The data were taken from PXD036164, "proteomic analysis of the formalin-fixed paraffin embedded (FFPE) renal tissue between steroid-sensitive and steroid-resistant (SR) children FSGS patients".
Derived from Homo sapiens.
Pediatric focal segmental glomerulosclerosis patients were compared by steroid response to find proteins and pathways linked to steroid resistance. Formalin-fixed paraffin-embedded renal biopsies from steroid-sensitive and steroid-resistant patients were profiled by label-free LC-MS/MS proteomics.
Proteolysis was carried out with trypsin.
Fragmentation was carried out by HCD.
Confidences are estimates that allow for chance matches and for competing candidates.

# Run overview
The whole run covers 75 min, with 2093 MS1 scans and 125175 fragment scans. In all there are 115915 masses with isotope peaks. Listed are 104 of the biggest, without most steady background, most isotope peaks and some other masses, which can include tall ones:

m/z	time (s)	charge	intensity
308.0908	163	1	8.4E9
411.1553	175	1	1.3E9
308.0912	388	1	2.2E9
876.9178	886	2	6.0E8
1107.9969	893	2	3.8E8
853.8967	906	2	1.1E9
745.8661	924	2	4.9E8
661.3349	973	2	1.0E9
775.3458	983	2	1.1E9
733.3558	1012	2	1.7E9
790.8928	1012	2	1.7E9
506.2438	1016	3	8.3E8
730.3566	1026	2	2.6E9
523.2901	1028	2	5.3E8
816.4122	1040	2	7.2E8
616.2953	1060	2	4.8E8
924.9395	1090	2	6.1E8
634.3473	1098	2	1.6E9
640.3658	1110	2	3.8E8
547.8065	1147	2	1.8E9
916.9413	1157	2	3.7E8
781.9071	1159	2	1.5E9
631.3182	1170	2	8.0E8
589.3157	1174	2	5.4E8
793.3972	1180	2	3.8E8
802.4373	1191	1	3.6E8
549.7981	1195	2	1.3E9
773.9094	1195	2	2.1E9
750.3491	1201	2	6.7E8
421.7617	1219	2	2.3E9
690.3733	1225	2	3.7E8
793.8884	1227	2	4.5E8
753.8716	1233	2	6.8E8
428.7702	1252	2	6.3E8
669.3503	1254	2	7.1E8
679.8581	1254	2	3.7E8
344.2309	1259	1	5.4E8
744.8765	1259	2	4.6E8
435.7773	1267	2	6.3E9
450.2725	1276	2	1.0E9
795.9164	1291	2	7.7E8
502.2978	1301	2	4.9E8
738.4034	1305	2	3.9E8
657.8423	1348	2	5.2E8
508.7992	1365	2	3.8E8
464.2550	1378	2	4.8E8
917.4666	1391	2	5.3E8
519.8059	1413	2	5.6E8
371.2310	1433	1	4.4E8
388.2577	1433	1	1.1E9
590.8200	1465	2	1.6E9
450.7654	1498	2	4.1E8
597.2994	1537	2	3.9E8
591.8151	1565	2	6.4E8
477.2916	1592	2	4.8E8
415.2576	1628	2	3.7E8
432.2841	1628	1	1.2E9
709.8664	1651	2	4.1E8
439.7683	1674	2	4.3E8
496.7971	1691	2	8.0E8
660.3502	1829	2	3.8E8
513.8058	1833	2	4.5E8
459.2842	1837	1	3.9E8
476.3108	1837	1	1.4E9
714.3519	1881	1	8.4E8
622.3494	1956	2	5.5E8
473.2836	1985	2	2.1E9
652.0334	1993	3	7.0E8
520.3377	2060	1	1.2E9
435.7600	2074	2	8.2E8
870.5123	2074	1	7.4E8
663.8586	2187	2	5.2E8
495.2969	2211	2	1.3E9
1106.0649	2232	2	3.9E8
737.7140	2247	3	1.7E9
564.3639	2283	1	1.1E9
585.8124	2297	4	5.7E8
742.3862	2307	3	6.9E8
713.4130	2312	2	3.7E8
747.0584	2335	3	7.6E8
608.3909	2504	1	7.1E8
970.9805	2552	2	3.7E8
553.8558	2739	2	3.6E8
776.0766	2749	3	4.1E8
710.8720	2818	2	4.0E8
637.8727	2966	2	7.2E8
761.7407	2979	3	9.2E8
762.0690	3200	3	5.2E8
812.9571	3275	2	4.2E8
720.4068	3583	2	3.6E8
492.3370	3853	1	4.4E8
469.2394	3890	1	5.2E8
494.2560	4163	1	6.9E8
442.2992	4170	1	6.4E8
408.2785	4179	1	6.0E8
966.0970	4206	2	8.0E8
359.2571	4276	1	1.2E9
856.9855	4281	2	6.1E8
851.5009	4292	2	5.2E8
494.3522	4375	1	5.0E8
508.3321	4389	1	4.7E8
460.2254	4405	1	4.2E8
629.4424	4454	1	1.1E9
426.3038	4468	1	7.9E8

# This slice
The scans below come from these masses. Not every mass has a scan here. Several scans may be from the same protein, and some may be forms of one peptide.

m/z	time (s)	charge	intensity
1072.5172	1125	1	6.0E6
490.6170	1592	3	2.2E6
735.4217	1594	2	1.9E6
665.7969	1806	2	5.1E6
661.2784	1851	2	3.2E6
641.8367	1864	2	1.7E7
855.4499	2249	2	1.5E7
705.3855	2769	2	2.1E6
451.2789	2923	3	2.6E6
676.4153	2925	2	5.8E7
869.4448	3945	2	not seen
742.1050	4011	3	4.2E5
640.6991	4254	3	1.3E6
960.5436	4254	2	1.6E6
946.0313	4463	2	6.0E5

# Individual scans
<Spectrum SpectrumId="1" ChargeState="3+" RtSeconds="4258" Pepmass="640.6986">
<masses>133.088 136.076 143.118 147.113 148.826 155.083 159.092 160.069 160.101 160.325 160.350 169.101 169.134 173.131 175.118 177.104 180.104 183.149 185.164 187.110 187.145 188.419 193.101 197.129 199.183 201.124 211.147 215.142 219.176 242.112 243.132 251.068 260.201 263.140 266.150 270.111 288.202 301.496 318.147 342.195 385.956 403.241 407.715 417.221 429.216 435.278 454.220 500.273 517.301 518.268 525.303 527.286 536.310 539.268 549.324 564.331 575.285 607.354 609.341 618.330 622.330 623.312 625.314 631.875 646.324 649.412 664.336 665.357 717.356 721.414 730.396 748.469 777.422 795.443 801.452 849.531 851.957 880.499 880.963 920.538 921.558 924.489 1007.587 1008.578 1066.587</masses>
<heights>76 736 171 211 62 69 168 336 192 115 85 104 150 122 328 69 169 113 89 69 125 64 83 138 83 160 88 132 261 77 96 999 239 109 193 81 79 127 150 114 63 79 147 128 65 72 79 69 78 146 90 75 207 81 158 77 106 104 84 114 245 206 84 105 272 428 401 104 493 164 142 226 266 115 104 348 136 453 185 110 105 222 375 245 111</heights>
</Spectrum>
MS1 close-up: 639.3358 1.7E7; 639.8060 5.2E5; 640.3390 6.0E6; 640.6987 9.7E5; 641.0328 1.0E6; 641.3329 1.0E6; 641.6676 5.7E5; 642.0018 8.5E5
Interpretation: [+57.0215]-LM[+15.9949]VTGAAPVSATVLTFLR (confidence 0.90)
From: Long-chain-fatty-acid--CoA ligase 1 (ACSL1, P33121)
Annotated peaks:
ion	m/z
y(1)	175.118
y(2)	288.202
y(3)	435.278
y(4)	536.310
y(5)	649.412
y(6)	748.469
y(7)	849.531
y(8)	920.538
y(9)	1007.587
b(2)	318.147
b(3)	417.221
b(4)	518.268
b(5)	575.285
b(6)	646.324
b(7)	717.356
a(1)	143.118
a(6)	618.330

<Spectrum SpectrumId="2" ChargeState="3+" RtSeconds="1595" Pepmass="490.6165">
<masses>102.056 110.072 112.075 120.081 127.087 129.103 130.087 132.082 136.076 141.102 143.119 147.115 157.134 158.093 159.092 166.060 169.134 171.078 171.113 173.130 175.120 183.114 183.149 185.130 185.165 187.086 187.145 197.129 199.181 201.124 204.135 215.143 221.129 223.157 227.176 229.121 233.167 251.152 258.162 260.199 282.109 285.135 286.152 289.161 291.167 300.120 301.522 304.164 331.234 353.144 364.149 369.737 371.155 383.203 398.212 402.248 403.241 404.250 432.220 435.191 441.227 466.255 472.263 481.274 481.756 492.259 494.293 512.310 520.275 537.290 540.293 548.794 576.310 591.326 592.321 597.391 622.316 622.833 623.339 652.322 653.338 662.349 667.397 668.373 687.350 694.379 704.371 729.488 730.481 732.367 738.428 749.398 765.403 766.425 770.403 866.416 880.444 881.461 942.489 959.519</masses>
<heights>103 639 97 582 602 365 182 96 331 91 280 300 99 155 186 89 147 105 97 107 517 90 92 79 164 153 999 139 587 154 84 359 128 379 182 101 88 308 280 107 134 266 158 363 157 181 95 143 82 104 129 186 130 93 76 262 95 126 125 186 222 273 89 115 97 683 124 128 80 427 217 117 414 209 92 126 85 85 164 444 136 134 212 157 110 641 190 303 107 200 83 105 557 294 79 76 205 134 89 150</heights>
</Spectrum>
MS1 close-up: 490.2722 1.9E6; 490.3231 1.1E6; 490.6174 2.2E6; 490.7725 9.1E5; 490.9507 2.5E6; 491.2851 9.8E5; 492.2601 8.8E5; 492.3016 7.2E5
Interpretation: LIFHK[+27.9949]VQSSLGGR (confidence 0.90)
From: Long-chain-fatty-acid--CoA ligase 1 (ACSL1, P33121)
Annotated peaks:
ion	m/z
y(1)	175.120
y(3)	289.161
y(4)	402.248
y(6)	576.310
y(7)	704.371
y(9)	959.519
y(10)^2	548.794
b(2)	227.176
b(5)	667.397
b(10)^2	591.326
y(1)-17	158.093
y(7)-17	687.350
y(9)-17	942.489
y(10)-17^2	540.293
a(2)	199.181
FHK[+27.9949] internal	441.227
H immonium	110.072
F immonium	120.081

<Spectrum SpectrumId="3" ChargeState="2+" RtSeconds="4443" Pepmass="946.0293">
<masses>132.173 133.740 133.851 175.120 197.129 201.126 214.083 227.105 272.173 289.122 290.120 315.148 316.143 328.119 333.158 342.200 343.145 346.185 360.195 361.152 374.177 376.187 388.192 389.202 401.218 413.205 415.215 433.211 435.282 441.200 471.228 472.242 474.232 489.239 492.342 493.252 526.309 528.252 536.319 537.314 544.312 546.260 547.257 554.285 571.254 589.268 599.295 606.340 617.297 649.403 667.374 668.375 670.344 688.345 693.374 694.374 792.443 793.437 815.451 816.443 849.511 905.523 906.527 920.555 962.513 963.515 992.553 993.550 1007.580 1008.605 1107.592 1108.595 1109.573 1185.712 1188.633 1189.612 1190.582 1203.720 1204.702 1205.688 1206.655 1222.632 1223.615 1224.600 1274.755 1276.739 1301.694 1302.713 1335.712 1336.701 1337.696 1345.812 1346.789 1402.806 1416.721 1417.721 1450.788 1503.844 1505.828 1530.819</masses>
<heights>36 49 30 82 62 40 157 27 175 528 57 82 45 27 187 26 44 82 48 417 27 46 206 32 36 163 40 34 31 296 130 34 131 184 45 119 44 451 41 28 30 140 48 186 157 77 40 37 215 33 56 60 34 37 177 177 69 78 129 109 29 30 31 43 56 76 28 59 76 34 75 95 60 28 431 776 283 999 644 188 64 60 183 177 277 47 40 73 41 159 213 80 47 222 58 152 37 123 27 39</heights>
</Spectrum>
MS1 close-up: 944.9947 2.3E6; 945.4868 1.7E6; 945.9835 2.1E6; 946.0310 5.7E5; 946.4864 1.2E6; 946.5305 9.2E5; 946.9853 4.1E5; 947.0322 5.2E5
Relative to scan 1, the neutral mass is about 29.03 Da lighter. Recurring here: that scan's y(1), y(4), y(5), y(7), y(8) and y(9). Shifted by that mass: scan 1's b(2) to 289.122, b(3) to 388.192, b(4) to 489.239, b(5) to 546.260, b(6) to 617.297.
Interpretation: [+27.9949]-LM[+15.9949]VTGAAPVSATVLTFLR (confidence 0.90)
From: Long-chain-fatty-acid--CoA ligase 1 (ACSL1, P33121)
Annotated peaks:
ion	m/z
y(1)	175.120
y(4)	536.319
y(5)	649.403
y(7)	849.511
y(8)	920.555
y(9)	1007.580
y(11)	1203.720
y(12)	1274.755
y(14)	1402.806
y(15)	1503.844
b(2)	289.122
b(3)	388.192
b(4)	489.239
b(5)	546.260
b(6)	617.297
b(7)	688.345
y(11)-18	1185.712
y(16)-17^2	793.437
b(4)-18	471.228
b(5)-18	528.252
b(6)-18	599.295
b(14)-18	1337.696
a(3)	360.195

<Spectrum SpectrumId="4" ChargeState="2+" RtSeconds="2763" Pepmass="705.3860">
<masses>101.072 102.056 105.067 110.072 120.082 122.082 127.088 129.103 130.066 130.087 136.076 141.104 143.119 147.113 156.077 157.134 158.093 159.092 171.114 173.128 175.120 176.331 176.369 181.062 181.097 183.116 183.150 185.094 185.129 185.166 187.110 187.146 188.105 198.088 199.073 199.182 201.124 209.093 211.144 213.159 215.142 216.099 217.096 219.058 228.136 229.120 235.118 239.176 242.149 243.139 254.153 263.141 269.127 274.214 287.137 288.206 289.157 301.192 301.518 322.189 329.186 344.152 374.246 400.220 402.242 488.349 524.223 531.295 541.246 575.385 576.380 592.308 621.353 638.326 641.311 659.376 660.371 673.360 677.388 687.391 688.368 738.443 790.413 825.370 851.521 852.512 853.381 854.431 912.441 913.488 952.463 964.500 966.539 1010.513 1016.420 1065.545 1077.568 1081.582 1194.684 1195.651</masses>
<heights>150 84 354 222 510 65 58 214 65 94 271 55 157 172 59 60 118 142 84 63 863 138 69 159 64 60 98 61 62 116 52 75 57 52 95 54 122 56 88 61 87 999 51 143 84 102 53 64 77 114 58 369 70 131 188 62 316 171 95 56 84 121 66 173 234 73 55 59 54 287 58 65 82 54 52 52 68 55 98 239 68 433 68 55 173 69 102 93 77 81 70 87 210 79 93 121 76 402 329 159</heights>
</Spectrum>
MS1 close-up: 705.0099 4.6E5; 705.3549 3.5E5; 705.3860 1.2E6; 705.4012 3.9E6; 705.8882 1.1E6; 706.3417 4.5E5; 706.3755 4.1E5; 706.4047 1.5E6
Interpretation: SQIDDLYSTIK[+28.0313]V (confidence 0.90)
From: Long-chain-fatty-acid--CoA ligase 1 (ACSL1, P33121)
Annotated peaks:
ion	m/z
y(2)	274.214
y(4)	488.349
y(5)	575.385
y(6)	738.443
y(7)	851.521
y(8)	966.539
y(9)	1081.582
y(10)	1194.684
b(2)	216.099
b(3)	329.186
b(2)-18	198.088
b(2)-17	199.073
b(11)-17^2	638.326
a(2)	188.105
a(3)	301.192
Q immonium	101.072
Y immonium	136.076

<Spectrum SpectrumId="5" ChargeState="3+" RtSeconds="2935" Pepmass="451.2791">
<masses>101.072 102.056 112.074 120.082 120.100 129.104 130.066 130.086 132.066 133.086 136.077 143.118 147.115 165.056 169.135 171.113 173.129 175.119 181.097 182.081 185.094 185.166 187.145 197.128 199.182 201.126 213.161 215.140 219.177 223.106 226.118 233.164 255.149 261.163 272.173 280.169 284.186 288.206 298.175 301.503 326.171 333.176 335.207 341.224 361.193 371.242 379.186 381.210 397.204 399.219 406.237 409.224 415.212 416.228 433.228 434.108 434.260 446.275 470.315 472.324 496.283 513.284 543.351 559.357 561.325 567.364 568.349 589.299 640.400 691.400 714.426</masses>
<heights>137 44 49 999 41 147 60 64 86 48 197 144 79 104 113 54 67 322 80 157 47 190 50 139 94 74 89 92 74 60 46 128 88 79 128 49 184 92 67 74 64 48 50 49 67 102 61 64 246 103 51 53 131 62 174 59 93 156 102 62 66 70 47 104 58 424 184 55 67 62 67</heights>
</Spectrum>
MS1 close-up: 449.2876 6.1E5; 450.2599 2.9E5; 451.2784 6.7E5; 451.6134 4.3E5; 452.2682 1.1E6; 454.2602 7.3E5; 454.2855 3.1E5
Interpretation: VLQPTVFPVVPR (confidence 0.99)
From: Long-chain-fatty-acid--CoA ligase 1 (ACSL1, P33121)
Annotated peaks:
ion	m/z
y(1)	175.119
y(2)	272.173
y(3)	371.242
y(4)	470.315
y(5)	567.364
y(5)^2	284.186
b(2)	213.161
b(3)	341.224
y(2)-17	255.149
y(10)-18^2	561.325
a(2)	185.166
PTV-18 internal	280.169
PTV internal	298.175
Q immonium	101.072
F immonium	120.082

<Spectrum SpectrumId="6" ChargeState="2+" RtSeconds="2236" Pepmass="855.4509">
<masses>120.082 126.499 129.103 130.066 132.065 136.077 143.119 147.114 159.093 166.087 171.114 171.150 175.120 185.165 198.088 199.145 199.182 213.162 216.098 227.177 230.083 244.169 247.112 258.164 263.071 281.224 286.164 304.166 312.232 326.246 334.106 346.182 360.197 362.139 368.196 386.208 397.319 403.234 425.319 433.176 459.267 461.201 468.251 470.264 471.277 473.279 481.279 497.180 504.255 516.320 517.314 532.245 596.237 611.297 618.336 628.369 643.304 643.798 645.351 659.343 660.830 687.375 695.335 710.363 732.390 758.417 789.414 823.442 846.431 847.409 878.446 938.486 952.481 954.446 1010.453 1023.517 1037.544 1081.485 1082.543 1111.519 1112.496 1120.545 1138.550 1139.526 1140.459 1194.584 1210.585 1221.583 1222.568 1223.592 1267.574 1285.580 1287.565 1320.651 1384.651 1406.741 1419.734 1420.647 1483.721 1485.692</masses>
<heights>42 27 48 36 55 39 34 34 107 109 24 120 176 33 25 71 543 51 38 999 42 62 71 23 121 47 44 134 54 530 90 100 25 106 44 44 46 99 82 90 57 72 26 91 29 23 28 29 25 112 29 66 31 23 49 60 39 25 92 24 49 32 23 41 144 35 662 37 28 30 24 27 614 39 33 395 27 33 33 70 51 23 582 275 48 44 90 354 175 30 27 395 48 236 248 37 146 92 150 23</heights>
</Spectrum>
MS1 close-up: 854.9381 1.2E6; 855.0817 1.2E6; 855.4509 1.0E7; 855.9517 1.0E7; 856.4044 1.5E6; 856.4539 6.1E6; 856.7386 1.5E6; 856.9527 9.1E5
Interpretation: IIVVM[+15.9949]DAYGSELVER (confidence 0.99)
From: Long-chain-fatty-acid--CoA ligase 1 (ACSL1, P33121)
Annotated peaks:
ion	m/z
y(1)	175.120
y(2)	304.166
y(3)	403.234
y(4)	516.320
y(5)	645.351
y(6)	732.390
y(7)	789.414
y(8)	952.481
y(9)	1023.517
y(10)	1138.550
y(11)	1285.580
y(11)^2	643.304
y(12)	1384.651
y(13)	1483.721
b(2)	227.177
b(3)	326.246
b(4)	425.319
b(6)	687.375
b(7)	758.417
b(11)	1194.584
b(13)	1406.741
y(3)-17	386.208
y(10)-18	1120.545
y(11)-64	1221.583
y(11)-18	1267.574
y(11)-64^2	611.297
y(12)-64	1320.651
a(2)	199.182
a(4)	397.319
p-18^2	846.431
VV-28 internal	171.150
IV-28 internal	185.165
VV internal	199.145
IV internal	213.162
VM[+15.9949] internal	247.112
M[+15.9949]D internal	263.071
IVV internal	312.232
VVM[+15.9949] internal	346.182
VM[+15.9949]D internal	362.139
VM[+15.9949]DA internal	433.176
IVVM[+15.9949] internal	459.267
Y immonium	136.077

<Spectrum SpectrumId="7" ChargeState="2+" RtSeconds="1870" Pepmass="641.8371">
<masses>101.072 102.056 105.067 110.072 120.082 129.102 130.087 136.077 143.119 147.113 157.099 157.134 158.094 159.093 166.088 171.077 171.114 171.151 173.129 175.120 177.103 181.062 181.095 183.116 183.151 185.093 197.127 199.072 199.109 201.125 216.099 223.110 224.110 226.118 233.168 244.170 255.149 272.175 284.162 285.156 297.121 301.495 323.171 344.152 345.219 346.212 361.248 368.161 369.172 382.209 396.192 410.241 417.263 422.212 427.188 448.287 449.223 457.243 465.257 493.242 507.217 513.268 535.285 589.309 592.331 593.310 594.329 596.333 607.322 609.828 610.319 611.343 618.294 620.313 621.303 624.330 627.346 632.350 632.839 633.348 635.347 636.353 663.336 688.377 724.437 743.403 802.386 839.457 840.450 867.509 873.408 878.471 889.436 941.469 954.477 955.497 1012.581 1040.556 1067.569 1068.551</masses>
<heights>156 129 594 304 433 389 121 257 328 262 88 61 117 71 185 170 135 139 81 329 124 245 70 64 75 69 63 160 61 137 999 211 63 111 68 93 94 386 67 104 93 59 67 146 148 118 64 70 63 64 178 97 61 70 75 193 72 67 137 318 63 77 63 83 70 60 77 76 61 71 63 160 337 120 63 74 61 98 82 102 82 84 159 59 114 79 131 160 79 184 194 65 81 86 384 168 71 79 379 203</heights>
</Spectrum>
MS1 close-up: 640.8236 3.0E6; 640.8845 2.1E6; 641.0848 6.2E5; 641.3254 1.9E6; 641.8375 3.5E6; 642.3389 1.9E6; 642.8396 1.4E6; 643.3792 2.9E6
Compared with scan 4, the neutral mass is about 127.10 Da lighter. Recurring here: that scan's b(2). Shifted by that mass: that scan's y(2) to 147.113 (y(1) here), y(4) to 361.248 (y(3) here), y(6) to 611.343 (y(5) here), y(7) to 724.437 (y(6) here), y(8) to 839.457 (y(7) here).
Interpretation: SQIDDLYSTIK (confidence 0.99)
From: Long-chain-fatty-acid--CoA ligase 1 (ACSL1, P33121)
Annotated peaks:
ion	m/z
y(1)	147.113
y(3)	361.248
y(5)	611.343
y(6)	724.437
y(7)	839.457
y(8)	954.477
y(9)	1067.569
b(2)	216.099
y(1)-18	129.102
y(1)-17	130.087
y(10)-18^2	589.309
b(2)-17	199.072
b(4)-17	427.188
Q immonium	101.072
Y immonium	136.077

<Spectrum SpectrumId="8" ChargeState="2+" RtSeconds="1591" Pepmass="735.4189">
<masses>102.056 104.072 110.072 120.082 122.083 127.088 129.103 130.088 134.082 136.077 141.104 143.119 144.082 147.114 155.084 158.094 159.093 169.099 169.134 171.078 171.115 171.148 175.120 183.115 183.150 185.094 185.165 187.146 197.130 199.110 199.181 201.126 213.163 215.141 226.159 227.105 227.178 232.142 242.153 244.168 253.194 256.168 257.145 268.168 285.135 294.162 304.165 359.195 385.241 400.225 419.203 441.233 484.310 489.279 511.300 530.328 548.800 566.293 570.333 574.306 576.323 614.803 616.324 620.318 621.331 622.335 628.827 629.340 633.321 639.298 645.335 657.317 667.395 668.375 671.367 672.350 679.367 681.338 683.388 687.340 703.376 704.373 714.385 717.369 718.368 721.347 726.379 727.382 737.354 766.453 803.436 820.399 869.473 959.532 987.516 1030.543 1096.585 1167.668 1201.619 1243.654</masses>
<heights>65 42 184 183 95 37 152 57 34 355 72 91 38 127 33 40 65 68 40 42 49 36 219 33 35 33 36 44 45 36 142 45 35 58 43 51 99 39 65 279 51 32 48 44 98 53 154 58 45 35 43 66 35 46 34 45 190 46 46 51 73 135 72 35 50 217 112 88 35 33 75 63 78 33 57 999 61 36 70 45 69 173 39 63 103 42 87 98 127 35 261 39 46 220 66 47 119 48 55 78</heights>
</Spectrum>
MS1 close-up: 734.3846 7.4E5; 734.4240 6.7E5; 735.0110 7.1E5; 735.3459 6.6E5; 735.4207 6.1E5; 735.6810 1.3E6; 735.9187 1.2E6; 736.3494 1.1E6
The same neutral mass as scan 2, in a different charge state and at about the same time. The peaks in common include that scan's b(2), b(5), y(1), y(7), y(9) and y(10)^2.
Interpretation: LIFHK[+27.9949]VQSSLGGR (confidence 0.90)
From: Long-chain-fatty-acid--CoA ligase 1 (ACSL1, P33121)
Annotated peaks:
ion	m/z
y(1)	175.120
y(2)	232.142
y(5)	489.279
y(7)	704.373
y(8)	803.436
y(9)	959.532
y(10)	1096.585
y(10)^2	548.800
y(11)	1243.654
y(11)^2	622.335
b(2)	227.178
b(4)	511.300
b(5)	667.395
b(6)	766.453
y(1)-17	158.094
y(7)-17	687.340
a(2)	199.181
H immonium	110.072
F immonium	120.082

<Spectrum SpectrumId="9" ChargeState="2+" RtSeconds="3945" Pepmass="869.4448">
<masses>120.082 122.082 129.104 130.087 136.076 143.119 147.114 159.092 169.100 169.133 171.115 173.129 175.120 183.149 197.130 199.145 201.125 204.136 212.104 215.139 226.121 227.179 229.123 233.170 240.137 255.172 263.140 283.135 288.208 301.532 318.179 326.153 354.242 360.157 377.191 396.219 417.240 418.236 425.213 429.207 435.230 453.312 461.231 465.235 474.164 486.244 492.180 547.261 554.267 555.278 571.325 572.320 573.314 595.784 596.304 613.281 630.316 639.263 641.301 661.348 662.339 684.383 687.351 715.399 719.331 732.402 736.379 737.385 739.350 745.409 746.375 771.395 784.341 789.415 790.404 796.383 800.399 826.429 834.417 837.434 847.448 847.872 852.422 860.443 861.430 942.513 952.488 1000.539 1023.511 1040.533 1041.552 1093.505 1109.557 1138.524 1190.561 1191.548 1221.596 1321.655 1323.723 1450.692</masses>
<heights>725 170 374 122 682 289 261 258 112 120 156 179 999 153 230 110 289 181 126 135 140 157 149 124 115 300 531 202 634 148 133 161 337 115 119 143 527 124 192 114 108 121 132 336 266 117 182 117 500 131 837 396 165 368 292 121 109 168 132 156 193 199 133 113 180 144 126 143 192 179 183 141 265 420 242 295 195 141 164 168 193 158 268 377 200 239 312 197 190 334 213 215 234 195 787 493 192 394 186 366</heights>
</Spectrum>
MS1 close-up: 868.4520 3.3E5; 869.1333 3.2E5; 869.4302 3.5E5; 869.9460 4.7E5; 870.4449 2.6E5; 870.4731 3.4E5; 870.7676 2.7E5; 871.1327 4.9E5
Compared with scan 6, the neutral mass is about 27.99 Da heavier. Recurring here: that scan's y(1), y(6), y(7), y(8), y(9) and y(10). Moved by the same mass: scan 6's b(2) to 255.172, b(3) to 354.242, b(4) to 453.312.
Interpretation: [+27.9949]-IIVVM[+15.9949]DAYGSELVER (confidence 0.85)
From: Long-chain-fatty-acid--CoA ligase 1 (ACSL1, P33121)
Annotated peaks:
ion	m/z
y(1)	175.120
y(6)	732.402
y(7)	789.415
y(8)	952.488
y(9)	1023.511
y(10)	1138.524
b(2)	255.172
b(3)	354.242
b(4)	453.312
b(10)	1093.505
y(7)-18	771.395
y(14)-17^2	790.404
a(2)	227.179
p-18^2	860.443
Y immonium	136.076

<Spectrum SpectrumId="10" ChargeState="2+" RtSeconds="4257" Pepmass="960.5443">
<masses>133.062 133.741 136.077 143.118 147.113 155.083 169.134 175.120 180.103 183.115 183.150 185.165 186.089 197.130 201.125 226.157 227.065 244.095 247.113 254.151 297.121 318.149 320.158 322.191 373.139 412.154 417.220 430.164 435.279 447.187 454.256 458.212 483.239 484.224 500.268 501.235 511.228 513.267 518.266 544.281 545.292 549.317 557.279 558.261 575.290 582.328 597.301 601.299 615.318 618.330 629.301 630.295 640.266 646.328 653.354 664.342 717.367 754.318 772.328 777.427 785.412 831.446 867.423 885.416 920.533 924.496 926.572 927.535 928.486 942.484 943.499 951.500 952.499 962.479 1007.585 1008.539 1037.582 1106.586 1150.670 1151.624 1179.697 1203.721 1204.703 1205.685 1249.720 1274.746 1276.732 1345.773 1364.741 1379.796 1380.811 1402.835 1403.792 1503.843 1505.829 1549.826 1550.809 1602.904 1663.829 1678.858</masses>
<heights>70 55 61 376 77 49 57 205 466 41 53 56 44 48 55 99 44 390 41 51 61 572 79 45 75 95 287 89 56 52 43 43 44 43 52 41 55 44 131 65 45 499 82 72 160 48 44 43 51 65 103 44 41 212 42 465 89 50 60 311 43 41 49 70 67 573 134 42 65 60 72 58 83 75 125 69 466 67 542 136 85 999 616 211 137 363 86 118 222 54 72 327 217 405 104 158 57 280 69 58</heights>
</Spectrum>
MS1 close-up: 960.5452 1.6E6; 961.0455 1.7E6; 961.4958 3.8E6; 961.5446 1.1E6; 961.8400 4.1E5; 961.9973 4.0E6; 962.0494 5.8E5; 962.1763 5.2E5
The same neutral mass as scan 1, in a different charge state and at about the same time. The peaks in common include that scan's b(3), b(4), b(5), b(6), b(7), y(1), y(3) and y(9).
Interpretation: [+57.0215]-LM[+15.9949]VTGAAPVSATVLTFLR (confidence 0.85)
From: Long-chain-fatty-acid--CoA ligase 1 (ACSL1, P33121)
Annotated peaks:
ion	m/z
y(1)	175.120
y(3)	435.279
y(9)	1007.585
y(11)	1203.721
y(12)	1274.746
y(13)	1345.773
y(15)	1503.843
y(16)	1602.904
b(2)	318.149
b(3)	417.220
b(4)	518.266
b(5)	575.290
b(6)	646.328
b(7)	717.367
b(2)-64	254.151
b(5)-18	557.279
b(6)-64	582.328
a(1)	143.118
a(6)	618.330

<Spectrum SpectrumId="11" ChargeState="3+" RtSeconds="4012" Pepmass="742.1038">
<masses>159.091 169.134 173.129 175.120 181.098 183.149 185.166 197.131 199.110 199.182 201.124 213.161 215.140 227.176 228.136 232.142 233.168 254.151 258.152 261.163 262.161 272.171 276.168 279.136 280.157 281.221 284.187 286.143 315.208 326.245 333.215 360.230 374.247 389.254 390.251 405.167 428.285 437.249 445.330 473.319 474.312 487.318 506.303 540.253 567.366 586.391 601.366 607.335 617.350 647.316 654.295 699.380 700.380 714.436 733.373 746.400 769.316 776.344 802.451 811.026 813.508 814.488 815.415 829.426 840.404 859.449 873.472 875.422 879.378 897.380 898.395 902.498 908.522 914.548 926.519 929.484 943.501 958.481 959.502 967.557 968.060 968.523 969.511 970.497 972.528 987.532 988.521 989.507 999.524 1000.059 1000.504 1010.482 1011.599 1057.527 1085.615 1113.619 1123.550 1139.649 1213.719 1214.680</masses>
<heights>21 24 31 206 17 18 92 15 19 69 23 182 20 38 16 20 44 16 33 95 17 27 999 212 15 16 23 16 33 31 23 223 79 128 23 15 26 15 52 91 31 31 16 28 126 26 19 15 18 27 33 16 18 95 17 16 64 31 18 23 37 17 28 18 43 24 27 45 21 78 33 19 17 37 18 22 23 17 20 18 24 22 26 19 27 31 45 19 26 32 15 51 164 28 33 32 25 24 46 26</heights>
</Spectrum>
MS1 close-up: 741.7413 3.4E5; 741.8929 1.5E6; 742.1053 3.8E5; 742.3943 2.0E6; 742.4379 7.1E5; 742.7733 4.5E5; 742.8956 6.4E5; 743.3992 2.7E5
Compared with scan 5, this peptide measures about 872.47 Da heavier. The peaks in common include scan 5's y(1), y(2), y(5) and y(5)^2. Shifted by that mass: that scan's b(2) to 1085.615 (b(9) here).
Interpretation: LLM[+15.9949]DDLK[+28.0313]VLQPTVFPVVPR (confidence 0.85)
From: Long-chain-fatty-acid--CoA ligase 1 (ACSL1, P33121)
Annotated peaks:
ion	m/z
y(1)	175.120
y(2)	272.171
y(5)	567.366
y(5)^2	284.187
y(6)	714.436
y(7)	813.508
y(8)	914.548
y(9)	1011.599
y(9)^2	506.303
y(10)	1139.649
y(14)^2	811.026
b(2)	227.176
b(7)	873.472
b(7)^2	437.249
b(8)	972.528
b(9)	1085.615
b(10)^2	607.335
b(17)-18^2	968.060
a(2)	199.182

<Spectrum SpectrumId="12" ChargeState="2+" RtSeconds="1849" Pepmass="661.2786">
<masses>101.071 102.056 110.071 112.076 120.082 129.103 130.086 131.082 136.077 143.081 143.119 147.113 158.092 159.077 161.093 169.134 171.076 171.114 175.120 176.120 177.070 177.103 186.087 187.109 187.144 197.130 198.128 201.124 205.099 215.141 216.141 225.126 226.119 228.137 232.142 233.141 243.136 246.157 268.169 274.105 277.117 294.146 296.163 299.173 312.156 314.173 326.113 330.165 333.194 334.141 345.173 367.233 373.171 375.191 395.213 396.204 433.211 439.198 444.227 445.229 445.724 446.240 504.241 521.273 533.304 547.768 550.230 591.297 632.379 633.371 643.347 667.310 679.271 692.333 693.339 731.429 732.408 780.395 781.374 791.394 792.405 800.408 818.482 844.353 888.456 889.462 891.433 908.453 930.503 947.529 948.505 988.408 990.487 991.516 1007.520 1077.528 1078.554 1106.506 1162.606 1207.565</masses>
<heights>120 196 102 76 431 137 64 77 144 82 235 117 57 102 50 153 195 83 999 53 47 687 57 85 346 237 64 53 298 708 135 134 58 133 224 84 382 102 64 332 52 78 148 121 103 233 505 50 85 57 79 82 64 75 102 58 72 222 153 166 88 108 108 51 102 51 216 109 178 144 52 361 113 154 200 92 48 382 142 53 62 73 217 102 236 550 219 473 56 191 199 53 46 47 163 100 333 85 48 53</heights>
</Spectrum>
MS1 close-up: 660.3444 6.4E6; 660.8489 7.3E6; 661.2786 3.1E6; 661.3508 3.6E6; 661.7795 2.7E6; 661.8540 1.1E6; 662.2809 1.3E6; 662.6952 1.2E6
Interpretation: GFEGSFEELC[+47.9847]R (confidence 0.90)
From: Long-chain-fatty-acid--CoA ligase 1 (ACSL1, P33121)
Annotated peaks:
ion	m/z
y(1)	175.120
y(2)	326.113
y(3)	439.198
y(6)	844.353
y(8)	988.408
b(2)	205.099
b(3)	334.141
y(1)-17	158.092
y(4)-18	550.230
y(5)-18	679.271
a(2)	177.103
EGS internal	274.105
E immonium	102.056
F immonium	120.082

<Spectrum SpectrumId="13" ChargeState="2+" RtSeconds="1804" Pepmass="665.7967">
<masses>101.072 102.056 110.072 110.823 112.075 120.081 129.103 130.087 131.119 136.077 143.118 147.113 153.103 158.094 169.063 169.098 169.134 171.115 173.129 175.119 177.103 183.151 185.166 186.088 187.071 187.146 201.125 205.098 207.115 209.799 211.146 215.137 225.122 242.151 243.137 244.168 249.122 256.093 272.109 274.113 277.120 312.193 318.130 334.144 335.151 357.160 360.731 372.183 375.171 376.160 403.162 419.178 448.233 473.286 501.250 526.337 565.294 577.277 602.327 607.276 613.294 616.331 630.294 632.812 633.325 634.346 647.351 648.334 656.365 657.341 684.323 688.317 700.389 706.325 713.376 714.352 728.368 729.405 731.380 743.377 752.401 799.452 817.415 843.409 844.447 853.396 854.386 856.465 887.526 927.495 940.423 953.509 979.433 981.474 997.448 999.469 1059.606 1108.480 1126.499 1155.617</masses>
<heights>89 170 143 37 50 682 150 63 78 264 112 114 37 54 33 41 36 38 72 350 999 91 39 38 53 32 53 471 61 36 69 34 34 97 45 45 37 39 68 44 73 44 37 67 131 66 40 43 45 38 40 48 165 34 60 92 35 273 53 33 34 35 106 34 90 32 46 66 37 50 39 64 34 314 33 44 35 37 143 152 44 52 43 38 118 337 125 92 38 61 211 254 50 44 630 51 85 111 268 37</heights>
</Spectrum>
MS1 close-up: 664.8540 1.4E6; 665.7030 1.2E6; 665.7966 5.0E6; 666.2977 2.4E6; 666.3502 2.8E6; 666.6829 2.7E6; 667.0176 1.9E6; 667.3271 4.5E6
Relative to scan 12, this peptide measures about 9.04 Da heavier. The peaks in common include that scan's b(2), b(3) and y(1). Shifted by that mass: that scan's y(2) to 335.151, y(3) to 448.233, y(6) to 853.396, y(8) to 997.448.
Interpretation: GFEGSFEELC[+57.0215]R (confidence 0.99)
From: Long-chain-fatty-acid--CoA ligase 1 (ACSL1, P33121)
Annotated peaks:
ion	m/z
y(1)	175.119
y(2)	335.151
y(3)	448.233
y(4)	577.277
y(5)	706.325
y(6)	853.396
y(7)	940.423
y(8)	997.448
y(9)	1126.499
b(2)	205.098
b(3)	334.144
y(1)-17	158.094
y(5)-18	688.317
y(8)-18	979.433
y(9)-18	1108.480
a(2)	177.103
EG-18 internal	169.063
EG internal	187.071
EL internal	243.137
FE internal	277.120
E immonium	102.056
F immonium	120.081
Probable co-eluting peptide: LQAYHTQTTPLIEYYR/3 at m/z 666.35, with b(2) 242.151, y(3) 501.250, y(4) 630.294, y(5) 743.377, y(6) 856.465, y(7) 953.509, y(9) 1155.617

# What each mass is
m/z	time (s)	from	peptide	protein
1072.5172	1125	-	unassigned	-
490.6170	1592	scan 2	LIFHK[+27.9949]VQSSLGGR	ACSL1
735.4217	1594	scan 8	LIFHK[+27.9949]VQSSLGGR	ACSL1
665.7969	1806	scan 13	GFEGSFEELC[+57.0215]R	ACSL1
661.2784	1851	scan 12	GFEGSFEELC[+47.9847]R	ACSL1
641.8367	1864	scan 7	SQIDDLYSTIK	ACSL1
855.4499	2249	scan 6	IIVVM[+15.9949]DAYGSELVER	ACSL1
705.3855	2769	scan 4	SQIDDLYSTIK[+28.0313]V	ACSL1
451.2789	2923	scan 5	VLQPTVFPVVPR	ACSL1
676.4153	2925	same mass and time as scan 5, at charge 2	VLQPTVFPVVPR	ACSL1
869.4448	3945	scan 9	[+27.9949]-IIVVM[+15.9949]DAYGSELVER	ACSL1
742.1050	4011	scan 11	LLM[+15.9949]DDLK[+28.0313]VLQPTVFPVVPR	ACSL1
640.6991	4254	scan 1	[+57.0215]-LM[+15.9949]VTGAAPVSATVLTFLR	ACSL1
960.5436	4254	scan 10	[+57.0215]-LM[+15.9949]VTGAAPVSATVLTFLR	ACSL1
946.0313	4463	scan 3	[+27.9949]-LM[+15.9949]VTGAAPVSATVLTFLR	ACSL1

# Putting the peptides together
- Scans 1, 2, 3, 4, 5, 6, 7, 8, 9, 10, 11, 12 and 13: 8 peptides of Long-chain-fatty-acid--CoA ligase 1 (ACSL1, P33121). These scans cover residues 223-237, 350-368, 415-427, 430-447, 616-626 and 687-698 of its 698 residues.